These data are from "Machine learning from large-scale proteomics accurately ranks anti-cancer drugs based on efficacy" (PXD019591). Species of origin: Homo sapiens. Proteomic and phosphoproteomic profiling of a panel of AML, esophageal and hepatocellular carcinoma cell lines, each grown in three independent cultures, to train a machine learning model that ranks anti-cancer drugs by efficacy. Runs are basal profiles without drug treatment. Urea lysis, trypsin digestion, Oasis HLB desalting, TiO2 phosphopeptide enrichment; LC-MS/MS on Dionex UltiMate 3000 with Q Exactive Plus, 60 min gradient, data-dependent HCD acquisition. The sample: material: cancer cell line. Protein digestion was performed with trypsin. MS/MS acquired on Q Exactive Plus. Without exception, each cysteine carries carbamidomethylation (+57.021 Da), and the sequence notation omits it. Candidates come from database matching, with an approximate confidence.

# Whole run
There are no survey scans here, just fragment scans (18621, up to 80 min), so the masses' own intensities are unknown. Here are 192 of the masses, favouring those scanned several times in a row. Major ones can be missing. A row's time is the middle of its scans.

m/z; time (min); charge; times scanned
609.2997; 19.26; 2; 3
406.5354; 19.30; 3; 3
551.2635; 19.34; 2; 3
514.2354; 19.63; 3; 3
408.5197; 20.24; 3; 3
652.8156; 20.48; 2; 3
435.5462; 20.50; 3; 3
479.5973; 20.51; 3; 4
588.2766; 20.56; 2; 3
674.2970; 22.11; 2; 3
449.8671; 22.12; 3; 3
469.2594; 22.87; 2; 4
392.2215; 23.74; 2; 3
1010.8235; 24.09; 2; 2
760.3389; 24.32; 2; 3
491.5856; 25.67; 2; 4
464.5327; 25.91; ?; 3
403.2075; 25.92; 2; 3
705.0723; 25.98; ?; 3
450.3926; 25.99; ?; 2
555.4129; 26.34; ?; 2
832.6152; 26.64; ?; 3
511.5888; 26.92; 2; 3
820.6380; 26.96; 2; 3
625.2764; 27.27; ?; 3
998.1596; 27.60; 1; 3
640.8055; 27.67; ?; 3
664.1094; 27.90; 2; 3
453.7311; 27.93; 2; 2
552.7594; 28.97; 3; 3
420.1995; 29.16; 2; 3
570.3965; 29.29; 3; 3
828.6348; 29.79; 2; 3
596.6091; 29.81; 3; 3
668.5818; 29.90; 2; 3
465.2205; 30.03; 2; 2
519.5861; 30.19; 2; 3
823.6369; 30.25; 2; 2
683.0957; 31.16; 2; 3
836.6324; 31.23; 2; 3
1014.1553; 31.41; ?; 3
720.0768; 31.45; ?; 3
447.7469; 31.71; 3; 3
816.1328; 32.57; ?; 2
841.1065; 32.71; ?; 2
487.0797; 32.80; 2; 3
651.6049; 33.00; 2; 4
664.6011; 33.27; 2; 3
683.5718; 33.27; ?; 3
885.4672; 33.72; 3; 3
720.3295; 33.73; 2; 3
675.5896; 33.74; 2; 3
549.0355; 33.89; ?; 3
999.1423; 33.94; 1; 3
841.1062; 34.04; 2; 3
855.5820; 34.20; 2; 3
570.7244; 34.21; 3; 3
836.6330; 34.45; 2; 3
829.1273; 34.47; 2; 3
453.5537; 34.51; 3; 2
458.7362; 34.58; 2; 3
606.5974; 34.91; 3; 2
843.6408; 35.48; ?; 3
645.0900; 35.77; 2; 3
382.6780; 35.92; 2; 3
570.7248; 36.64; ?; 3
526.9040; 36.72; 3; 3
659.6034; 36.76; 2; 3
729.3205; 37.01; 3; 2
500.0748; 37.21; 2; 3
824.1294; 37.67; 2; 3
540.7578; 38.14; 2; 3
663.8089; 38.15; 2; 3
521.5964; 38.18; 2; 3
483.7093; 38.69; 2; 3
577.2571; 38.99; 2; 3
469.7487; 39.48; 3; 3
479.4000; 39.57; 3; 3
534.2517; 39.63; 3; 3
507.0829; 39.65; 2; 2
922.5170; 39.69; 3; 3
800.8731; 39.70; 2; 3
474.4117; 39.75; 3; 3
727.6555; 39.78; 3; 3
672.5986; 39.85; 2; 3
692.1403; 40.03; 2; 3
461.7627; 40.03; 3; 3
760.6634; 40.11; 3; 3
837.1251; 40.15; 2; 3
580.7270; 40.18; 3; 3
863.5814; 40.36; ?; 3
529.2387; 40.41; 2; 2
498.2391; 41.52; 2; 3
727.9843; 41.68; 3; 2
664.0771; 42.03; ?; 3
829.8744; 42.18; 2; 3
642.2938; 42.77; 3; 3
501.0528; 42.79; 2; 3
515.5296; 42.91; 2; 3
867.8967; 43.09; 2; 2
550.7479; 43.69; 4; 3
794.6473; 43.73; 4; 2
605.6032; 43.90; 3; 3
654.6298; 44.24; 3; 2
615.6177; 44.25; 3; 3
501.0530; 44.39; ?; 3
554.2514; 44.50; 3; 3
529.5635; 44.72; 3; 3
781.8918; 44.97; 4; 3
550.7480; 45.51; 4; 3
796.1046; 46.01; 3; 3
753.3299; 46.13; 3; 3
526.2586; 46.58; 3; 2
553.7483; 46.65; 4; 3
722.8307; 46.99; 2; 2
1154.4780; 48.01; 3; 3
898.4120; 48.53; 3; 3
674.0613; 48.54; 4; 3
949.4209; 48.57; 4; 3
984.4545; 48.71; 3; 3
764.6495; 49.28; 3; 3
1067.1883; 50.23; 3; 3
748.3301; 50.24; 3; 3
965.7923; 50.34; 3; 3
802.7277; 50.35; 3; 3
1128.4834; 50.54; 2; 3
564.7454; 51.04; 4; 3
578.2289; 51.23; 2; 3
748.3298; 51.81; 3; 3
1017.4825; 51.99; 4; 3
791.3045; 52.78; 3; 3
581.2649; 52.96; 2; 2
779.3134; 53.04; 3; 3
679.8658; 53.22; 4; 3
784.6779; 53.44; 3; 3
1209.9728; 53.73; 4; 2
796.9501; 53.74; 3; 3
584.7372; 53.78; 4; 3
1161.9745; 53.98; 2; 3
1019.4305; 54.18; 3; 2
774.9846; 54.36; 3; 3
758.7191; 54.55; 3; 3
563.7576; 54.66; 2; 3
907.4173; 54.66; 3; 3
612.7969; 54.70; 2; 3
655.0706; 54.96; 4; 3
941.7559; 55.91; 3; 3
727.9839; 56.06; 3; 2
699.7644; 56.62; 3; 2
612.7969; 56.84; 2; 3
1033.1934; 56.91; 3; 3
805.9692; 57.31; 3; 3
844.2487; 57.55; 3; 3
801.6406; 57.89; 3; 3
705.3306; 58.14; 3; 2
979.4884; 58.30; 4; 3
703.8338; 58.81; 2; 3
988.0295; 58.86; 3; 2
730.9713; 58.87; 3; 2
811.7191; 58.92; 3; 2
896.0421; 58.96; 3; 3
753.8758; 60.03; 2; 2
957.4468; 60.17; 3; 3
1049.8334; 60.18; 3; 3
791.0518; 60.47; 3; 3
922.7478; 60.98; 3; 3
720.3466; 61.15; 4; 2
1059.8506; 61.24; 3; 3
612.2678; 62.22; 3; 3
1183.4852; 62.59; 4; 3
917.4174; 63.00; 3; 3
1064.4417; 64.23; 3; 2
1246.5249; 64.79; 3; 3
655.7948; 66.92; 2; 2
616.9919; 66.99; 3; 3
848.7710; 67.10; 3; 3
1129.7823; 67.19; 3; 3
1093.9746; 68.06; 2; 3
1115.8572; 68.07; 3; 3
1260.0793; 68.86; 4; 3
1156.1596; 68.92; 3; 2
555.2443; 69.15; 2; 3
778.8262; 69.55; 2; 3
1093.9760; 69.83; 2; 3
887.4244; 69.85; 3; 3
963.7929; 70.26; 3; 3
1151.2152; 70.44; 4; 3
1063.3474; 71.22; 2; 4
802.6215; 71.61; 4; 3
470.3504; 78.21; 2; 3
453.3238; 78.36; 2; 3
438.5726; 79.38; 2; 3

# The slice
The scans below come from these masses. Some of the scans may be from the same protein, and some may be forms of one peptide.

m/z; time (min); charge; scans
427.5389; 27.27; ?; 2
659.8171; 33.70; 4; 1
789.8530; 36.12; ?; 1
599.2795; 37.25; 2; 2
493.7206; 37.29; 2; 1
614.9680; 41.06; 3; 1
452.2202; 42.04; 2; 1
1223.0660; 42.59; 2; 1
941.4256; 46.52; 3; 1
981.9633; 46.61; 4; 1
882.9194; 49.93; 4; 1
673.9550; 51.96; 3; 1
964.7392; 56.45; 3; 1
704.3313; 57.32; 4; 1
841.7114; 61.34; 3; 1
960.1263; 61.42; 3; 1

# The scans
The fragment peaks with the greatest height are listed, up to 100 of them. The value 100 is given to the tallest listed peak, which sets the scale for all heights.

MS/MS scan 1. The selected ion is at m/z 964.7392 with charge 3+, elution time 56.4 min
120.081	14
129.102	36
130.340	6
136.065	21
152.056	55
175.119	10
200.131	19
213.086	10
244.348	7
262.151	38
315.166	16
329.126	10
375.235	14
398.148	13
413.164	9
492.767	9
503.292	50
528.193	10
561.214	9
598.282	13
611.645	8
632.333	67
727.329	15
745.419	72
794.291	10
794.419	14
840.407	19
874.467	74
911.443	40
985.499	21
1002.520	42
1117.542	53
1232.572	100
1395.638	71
Leading candidate: AKDPDAELACS[+79.9663]MQYDDQELEQLSR
Confidence: 98%
Identified fragments:
175.119 → y1
213.086 → internal-DP
262.151 → y2
315.166 → b3
375.235 → y3
413.164 → internal-PDAE
503.292 → y4
598.282 → b6
632.333 → y5
727.329 → b7
745.419 → y6
840.407 → b8
874.467 → y7
911.443 → b9
985.499 → y8-NH3
1002.520 → y8
1117.542 → y9
1232.572 → y10
1395.638 → y11

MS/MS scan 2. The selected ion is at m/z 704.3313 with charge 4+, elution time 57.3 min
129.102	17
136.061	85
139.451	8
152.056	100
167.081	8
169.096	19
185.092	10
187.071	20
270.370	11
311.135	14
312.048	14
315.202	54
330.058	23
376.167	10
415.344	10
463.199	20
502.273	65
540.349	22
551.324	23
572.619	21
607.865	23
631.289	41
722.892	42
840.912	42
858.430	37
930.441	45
Leading candidate: SPMFPALGEAS[+79.9663]SDDDLFQSAKPKPAK
Confidence: 50%
Alternatives: SPMFPALGEASS[+79.9663]DDDLFQSAKPKPAK, probability 40%
Same sequence; the site is what is uncertain.
Identified fragments, taking the likeliest candidate:
129.102 → y1-H2O
167.081 → b2-H2O
169.096 → internal-PA
185.092 → b2
187.071 → internal-GE
315.202 → y3
376.167 → internal-PMF
463.199 → b4
540.349 → y5
551.324 → y10++
607.865 → y11++
631.289 → b6
722.892 → y13++
858.430 → y16-H3PO4++
930.441 → b9

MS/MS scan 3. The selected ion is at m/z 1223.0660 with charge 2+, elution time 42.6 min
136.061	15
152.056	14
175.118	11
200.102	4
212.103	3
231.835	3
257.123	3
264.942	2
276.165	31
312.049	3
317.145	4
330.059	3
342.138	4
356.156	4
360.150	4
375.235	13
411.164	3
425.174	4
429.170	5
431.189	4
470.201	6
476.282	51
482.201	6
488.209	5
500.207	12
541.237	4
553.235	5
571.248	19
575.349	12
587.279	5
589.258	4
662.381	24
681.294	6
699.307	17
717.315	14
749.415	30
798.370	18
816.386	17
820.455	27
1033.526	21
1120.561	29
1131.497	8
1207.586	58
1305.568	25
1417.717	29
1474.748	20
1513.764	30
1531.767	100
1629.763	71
Leading candidate: ASASGSGAQVGGPISSGSS[+79.9663]ASSVTVTR
Confidence: 70%
Alternatives: ASASGSGAQVGGPISSGS[+79.9663]SASSVTVTR, probability 30%
Same sequence; the site is what is uncertain.
Identified fragments, taking the likeliest candidate:
175.118 → y1
200.102 → internal-AQ
212.103 → b3-H2O
257.123 → internal-GAQ
276.165 → y2
317.145 → b4
356.156 → b5-H2O
375.235 → y3
476.282 → y4
500.207 → b7-H2O
571.248 → b8-H2O
575.349 → y5
589.258 → b8
662.381 → y6
699.307 → b9-H2O
717.315 → b9
749.415 → y7
798.370 → b10-H2O
816.386 → b10
820.455 → y8
1033.526 → y11-H3PO4
1120.561 → y12-H3PO4
1131.497 → y11
1207.586 → y13-H3PO4
1305.568 → y13
1417.717 → y15-H3PO4
1474.748 → y16-H3PO4
1531.767 → y17-H3PO4
1629.763 → y17

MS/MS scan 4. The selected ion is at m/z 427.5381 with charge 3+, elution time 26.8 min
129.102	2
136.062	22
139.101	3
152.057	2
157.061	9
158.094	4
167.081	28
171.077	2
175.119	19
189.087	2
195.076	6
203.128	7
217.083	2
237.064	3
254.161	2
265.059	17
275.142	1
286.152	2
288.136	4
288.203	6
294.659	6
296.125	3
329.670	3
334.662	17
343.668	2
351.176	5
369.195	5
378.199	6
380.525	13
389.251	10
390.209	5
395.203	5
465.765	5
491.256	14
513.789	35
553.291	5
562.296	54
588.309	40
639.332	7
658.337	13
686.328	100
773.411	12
Leading candidate: SS[+79.9663]PRPEGTTLR
Confidence: 85%
Alternatives: S[+79.9663]SPRPEGTTLR, probability 10%
Same sequence; the site is what is uncertain.
Identified fragments, taking the likeliest candidate:
157.061 → b2-H3PO4
158.094 → y1-NH3
175.119 → y1
288.203 → y2
389.251 → y3
513.789 → y9++
773.411 → y7

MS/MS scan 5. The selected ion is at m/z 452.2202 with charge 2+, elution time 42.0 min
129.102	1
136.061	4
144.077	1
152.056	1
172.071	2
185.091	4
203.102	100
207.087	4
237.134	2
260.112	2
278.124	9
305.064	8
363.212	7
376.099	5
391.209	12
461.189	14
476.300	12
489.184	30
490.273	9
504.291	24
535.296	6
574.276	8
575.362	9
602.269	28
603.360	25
Leading candidate: HS[+79.9663]AIIVPS
Confidence: 99%
Identified fragments:
185.091 → y2-H2O
203.102 → y2
207.087 → b2-H3PO4
278.124 → b3-H3PO4
305.064 → b2
376.099 → b3
391.209 → b4-H3PO4
461.189 → a4
489.184 → b4
504.291 → b5-H3PO4
574.276 → a5
602.269 → b5
603.360 → b6-H3PO4

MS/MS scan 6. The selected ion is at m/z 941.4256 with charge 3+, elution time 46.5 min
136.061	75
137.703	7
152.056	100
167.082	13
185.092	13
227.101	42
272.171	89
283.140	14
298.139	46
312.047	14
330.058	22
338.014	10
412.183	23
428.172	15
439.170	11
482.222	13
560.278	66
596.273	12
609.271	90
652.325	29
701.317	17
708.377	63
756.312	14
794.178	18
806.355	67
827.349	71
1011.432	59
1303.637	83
Leading candidate: APSQDQEAPSPEALPSPGQEPAAGAS[+79.9663]PR
Confidence: 90%
Identified fragments:
167.082 → internal-PS-H2O
185.092 → internal-PS
227.101 → internal-PE
272.171 → y2
283.140 → internal-PGQ
298.139 → internal-EAP
412.183 → internal-PGQE
439.170 → y3
482.222 → internal-PSPEA
560.278 → y12-H3PO4++
609.271 → y12++
652.325 → y14-H3PO4++
701.317 → y14++
708.377 → y8-H3PO4
756.312 → b7
806.355 → y8
827.349 → b8
1011.432 → b10
1303.637 → y14-H3PO4

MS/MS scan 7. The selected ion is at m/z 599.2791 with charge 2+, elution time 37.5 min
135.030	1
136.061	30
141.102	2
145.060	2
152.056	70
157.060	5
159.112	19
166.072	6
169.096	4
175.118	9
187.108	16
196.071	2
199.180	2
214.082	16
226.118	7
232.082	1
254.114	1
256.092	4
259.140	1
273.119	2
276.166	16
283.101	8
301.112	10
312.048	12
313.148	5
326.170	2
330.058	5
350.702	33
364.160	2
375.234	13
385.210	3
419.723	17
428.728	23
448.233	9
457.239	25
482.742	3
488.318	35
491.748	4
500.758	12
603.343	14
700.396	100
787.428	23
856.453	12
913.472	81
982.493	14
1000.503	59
Leading candidate: VSGS[+79.9663]SPDLVTR
Confidence: 95%
Identified fragments:
145.060 → internal-SG
159.112 → a2
169.096 → b2-H2O
175.118 → y1
187.108 → b2
226.118 → b3-H2O
259.140 → y2-NH3
276.166 → y2
313.148 → b4-H3PO4
326.170 → internal-PDL
350.702 → y6++
375.234 → y3
385.210 → y7-H2O++
428.728 → y8-H3PO4++
457.239 → y9-H3PO4++
488.318 → y4
500.758 → y10-H3PO4++
603.343 → y5
700.396 → y6
787.428 → y7
856.453 → y8-H3PO4
913.472 → y9-H3PO4
1000.503 → y10-H3PO4

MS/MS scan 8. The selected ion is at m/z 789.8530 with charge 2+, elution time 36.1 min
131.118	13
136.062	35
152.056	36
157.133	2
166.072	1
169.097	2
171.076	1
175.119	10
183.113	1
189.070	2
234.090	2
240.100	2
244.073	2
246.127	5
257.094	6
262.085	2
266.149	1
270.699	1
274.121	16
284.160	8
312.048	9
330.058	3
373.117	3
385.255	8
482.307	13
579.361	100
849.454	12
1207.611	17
Leading candidate: ICTEQSNS[+79.9663]PPPIR
Confidence: 70%
Alternatives: ICTEQS[+79.9663]NSPPPIR, probability 30%
Same sequence; the site is what is uncertain.
Identified fragments, taking the likeliest candidate:
175.119 → y1
234.090 → internal-CT-CO
244.073 → internal-CT-H2O
246.127 → a2
262.085 → internal-CT
274.121 → b2
385.255 → y3
482.307 → y4
579.361 → y5
849.454 → y8-H3PO4
1207.611 → y11-H3PO4

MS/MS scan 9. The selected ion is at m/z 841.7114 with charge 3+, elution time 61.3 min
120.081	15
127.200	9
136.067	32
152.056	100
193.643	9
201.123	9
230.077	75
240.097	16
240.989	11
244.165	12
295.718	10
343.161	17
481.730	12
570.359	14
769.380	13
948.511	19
Leading candidate: DNLAQQSFNMEQANYTIQS[+79.9663]LK
Confidence: 85%
Identified fragments:
120.081 → imm F
230.077 → b2
343.161 → b3
570.359 → y5-H3PO4
769.380 → y6
948.511 → y8-H3PO4

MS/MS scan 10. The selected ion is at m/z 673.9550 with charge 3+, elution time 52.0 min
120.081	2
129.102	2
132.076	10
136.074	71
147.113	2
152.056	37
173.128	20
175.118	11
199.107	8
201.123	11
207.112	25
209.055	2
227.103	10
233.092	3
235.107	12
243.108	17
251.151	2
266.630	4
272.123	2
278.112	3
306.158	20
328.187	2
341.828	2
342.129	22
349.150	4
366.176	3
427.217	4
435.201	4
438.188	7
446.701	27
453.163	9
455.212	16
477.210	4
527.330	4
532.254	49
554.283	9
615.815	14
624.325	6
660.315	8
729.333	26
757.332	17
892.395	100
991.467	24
Leading candidate: AYNQPEDLVYS[+79.9663]QPEMR
Confidence: 99%
Identified fragments:
136.074 → imm Y
175.118 → y1
199.107 → internal-PE-CO
207.112 → a2
227.103 → internal-PE
235.107 → b2
243.108 → internal-NQ
266.630 → y4++
278.112 → internal-YN
306.158 → y2
328.187 → internal-DLV
342.129 → internal-PED
349.150 → b3
435.201 → y3
446.701 → y7-H3PO4++
455.212 → internal-PEDL
477.210 → b4
532.254 → y4
554.283 → internal-PEDLV
660.315 → y5
729.333 → y6-H3PO4
892.395 → y7-H3PO4
991.467 → y8-H3PO4

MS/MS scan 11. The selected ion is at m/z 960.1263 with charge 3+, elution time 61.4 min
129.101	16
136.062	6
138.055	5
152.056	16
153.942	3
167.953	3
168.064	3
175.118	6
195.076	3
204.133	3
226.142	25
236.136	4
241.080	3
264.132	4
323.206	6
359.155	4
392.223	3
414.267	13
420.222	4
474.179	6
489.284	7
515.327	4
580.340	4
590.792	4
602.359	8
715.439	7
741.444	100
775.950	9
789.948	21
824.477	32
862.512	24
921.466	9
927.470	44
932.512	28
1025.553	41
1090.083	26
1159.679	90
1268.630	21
Leading candidate: DKDDQEWESPS[+79.9663]PPKPTVFISGVIAR
Confidence: 98%
Identified fragments:
175.118 → y1
323.206 → internal-PPK
359.155 → b3
474.179 → b4
515.327 → y5
580.340 → y11++
602.359 → y6
715.439 → y7
741.444 → y14++
775.950 → y15-H3PO4++
824.477 → y16-H3PO4++
862.512 → y8
927.470 → p-H3PO4+++
932.512 → y18-H3PO4++
1025.553 → y19-H3PO4++
1090.083 → y20-H3PO4++
1159.679 → y11

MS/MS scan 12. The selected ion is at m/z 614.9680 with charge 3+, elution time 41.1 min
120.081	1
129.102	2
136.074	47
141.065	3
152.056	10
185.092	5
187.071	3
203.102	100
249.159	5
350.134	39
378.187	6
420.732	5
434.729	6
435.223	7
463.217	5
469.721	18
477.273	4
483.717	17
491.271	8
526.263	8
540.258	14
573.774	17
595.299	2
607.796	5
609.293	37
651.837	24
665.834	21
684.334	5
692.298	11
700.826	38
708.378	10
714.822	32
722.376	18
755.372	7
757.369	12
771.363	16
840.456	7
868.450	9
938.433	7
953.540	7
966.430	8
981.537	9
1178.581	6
Leading candidate: ADYIPSHRHS[+79.9663]AIIVPS
Confidence: 55%
Alternatives: ADYIPS[+79.9663]HRHSAIIVPS, probability 35%
Same sequence; the site is what is uncertain.
Identified fragments, taking the likeliest candidate:
136.074 → imm Y
185.092 → y2-H2O
187.071 → b2
203.102 → y2
350.134 → b3
435.223 → a4
463.217 → b4
573.774 → b10-H3PO4++
609.293 → p-NH3+++
665.834 → b12-H3PO4++
714.822 → b12++
722.376 → b13-H3PO4++
771.363 → b13++
1178.581 → y10-H2O

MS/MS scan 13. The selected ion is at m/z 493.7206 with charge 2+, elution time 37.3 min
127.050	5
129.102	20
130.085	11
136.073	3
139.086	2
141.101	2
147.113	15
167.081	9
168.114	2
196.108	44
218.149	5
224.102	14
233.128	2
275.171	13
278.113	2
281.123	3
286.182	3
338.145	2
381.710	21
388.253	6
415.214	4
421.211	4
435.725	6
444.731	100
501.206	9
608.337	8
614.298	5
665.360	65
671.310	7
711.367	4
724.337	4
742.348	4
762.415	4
Leading candidate: GS[+79.9663]PGGYLGAK
Confidence: 99%
Identified fragments:
127.050 → b2-H3PO4
129.102 → y1-H2O
130.085 → y1-NH3
136.073 → imm Y
147.113 → y1
218.149 → y2
224.102 → b3-H3PO4
275.171 → y3
278.113 → internal-GGY
281.123 → b4-H3PO4
338.145 → b5-H3PO4
381.710 → y8++
388.253 → y4
444.731 → p-H3PO4++
501.206 → b6-H3PO4
608.337 → y6
665.360 → y7
671.310 → b8-H3PO4
742.348 → b9-H3PO4
762.415 → y8

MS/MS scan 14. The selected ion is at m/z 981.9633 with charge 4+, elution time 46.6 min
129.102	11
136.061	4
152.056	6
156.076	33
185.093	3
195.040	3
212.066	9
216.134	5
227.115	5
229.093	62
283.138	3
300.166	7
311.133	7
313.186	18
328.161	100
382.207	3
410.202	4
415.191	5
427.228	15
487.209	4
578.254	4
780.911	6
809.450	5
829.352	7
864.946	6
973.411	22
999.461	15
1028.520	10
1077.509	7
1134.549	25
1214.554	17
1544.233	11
Leading candidate: NNVVPSKPGASAISHTVST[+79.9663]PELANMQLQGSHNYSTAH
Confidence: 35%
Alternatives: NNVVPSKPGASAISHTVS[+79.9663]TPELANMQLQGSHNYSTAH, probability 20%; NNVVPSKPGASAISHTVS[+79.9663]TPELANMQLQGSHNYTSAH, probability 10%; NNVVPSKPGAS[+79.9663]AISHTVSTPELANMQLQGSHNYSTAH, probability 5%
Identified fragments, taking the likeliest candidate:
156.076 → y1
185.093 → internal-PS
212.066 → b2-NH3
216.134 → internal-SK
227.115 → y2
229.093 → b2
300.166 → a3
311.133 → b3-NH3
313.186 → internal-NVV
328.161 → b3
410.202 → b4-NH3
415.191 → y4
427.228 → b4
487.209 → y9++
578.254 → y5
780.911 → b16++
829.352 → y7
864.946 → b18-H2O++
973.411 → y9
999.461 → y18++
1028.520 → b21-H3PO4++
1077.509 → b21++
1214.554 → y11

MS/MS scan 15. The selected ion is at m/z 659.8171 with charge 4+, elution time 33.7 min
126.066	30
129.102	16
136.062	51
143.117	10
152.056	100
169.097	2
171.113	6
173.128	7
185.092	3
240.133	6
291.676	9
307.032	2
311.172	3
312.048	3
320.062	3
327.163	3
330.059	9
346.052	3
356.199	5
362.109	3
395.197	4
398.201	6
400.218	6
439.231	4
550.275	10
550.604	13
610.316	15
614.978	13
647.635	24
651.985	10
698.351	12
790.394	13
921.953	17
Leading candidate: AVSPAAAQPPS[+79.9663]PSSAEKPGDEPGRPR
Confidence: 50%
Alternatives: AVS[+79.9663]PAAAQPPSPSSAEKPGDEPGRPR, probability 10%
Same sequence; the site is what is uncertain.
Identified fragments, taking the likeliest candidate:
143.117 → a2
171.113 → b2
240.133 → b3-H2O
291.676 → y5++
311.172 → internal-PAAA
356.199 → y6++
362.109 → internal-PPS[+79.9663]
398.201 → internal-KPGD
439.231 → internal-PAAAQ
610.316 → y11-H2O++
647.635 → y18+++
698.351 → y13++
790.394 → y15++
921.953 → y18-H3PO4++

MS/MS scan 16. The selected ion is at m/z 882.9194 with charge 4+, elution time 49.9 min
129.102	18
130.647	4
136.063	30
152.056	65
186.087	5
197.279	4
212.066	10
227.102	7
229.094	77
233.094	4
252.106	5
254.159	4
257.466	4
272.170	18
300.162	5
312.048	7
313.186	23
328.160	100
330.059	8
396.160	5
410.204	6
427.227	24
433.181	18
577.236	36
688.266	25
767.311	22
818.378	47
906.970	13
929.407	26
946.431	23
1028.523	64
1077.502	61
Leading candidate: NNVVPSKPGASAISHTVST[+79.9663]PELANMQLQGSHNY
Confidence: 30%
Alternatives: NNVVPSKPGAS[+79.9663]AISHTVSTPELANMQLQGSHNY, probability 15%; NNVVPSKPGASAISHTVS[+79.9663]TPELANMQLQGSHNY, probability 15%; NNVVPSKPGASAIS[+79.9663]HTVSTPELANMQLQGSHNY, probability 10%
Same sequence; the site is what is uncertain.
Identified fragments, taking the likeliest candidate:
186.087 → internal-AN
212.066 → b2-NH3
227.102 → internal-PE
229.094 → b2
252.106 → internal-HN
300.162 → a3
313.186 → internal-NVV
328.160 → b3
396.160 → internal-GSHN
410.204 → b4-NH3
427.227 → b4
433.181 → y3
577.236 → y5
688.266 → y6-NH3
818.378 → y7
929.407 → y8-NH3
946.431 → y8
1028.523 → b21-H3PO4++
1077.502 → b21++

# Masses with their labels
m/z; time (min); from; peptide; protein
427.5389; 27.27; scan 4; SS[+79.9663]PRPEGTTLR (site uncertain); SPEG
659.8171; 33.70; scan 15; AVSPAAAQPPS[+79.9663]PSSAEKPGDEPGRPR (only a guess); SPEG, if the peptide is right
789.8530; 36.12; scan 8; ICTEQSNS[+79.9663]PPPIR (site uncertain); PTPN14
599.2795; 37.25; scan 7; VSGS[+79.9663]SPDLVTR; PTPN14
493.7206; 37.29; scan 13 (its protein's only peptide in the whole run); GS[+79.9663]PGGYLGAK; NMT2 (rests on one peptide)
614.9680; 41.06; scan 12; ADYIPSHRHS[+79.9663]AIIVPS (site uncertain); PTPN14
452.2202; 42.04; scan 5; HS[+79.9663]AIIVPS; PTPN14
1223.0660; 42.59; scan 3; ASASGSGAQVGGPISSGSS[+79.9663]ASSVTVTR (site uncertain); LMNA
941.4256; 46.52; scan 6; APSQDQEAPSPEALPSPGQEPAAGAS[+79.9663]PR; SPEG
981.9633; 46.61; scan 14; NNVVPSKPGASAISHTVST[+79.9663]PELANMQLQGSHNYSTAH (only a guess); PTPN14, if the peptide is right
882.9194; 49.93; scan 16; NNVVPSKPGASAISHTVST[+79.9663]PELANMQLQGSHNY (only a guess); PTPN14, if the peptide is right
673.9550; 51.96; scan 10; AYNQPEDLVYS[+79.9663]QPEMR; PTPN14
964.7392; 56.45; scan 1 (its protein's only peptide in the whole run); AKDPDAELACS[+79.9663]MQYDDQELEQLSR; ZFYVE28 (rests on one peptide)
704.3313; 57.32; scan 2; SPMFPALGEAS[+79.9663]SDDDLFQSAKPKPAK (site uncertain); WASHC2A (or a close relative)
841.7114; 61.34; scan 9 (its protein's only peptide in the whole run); DNLAQQSFNMEQANYTIQS[+79.9663]LK; CHMP5 (rests on one peptide)
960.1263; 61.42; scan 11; DKDDQEWESPS[+79.9663]PPKPTVFISGVIAR; DAP

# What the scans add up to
- Scans 4 and 6: 2 peptides of Striated muscle preferentially expressed protein kinase (SPEG, Q15772). These scans cover residues 1979-2006 and 2948-2958 of its 3267 residues. Scan 15 may belong here too.
- Scans 5, 7, 8, 10 and 12: 5 peptides of Tyrosine-protein phosphatase non-receptor type 14 (PTPN14, Q15678). These scans cover residues 307-319, 423-438, 476-491 and 590-600 of its 1187 residues. Scans 14 and 16 may belong here too.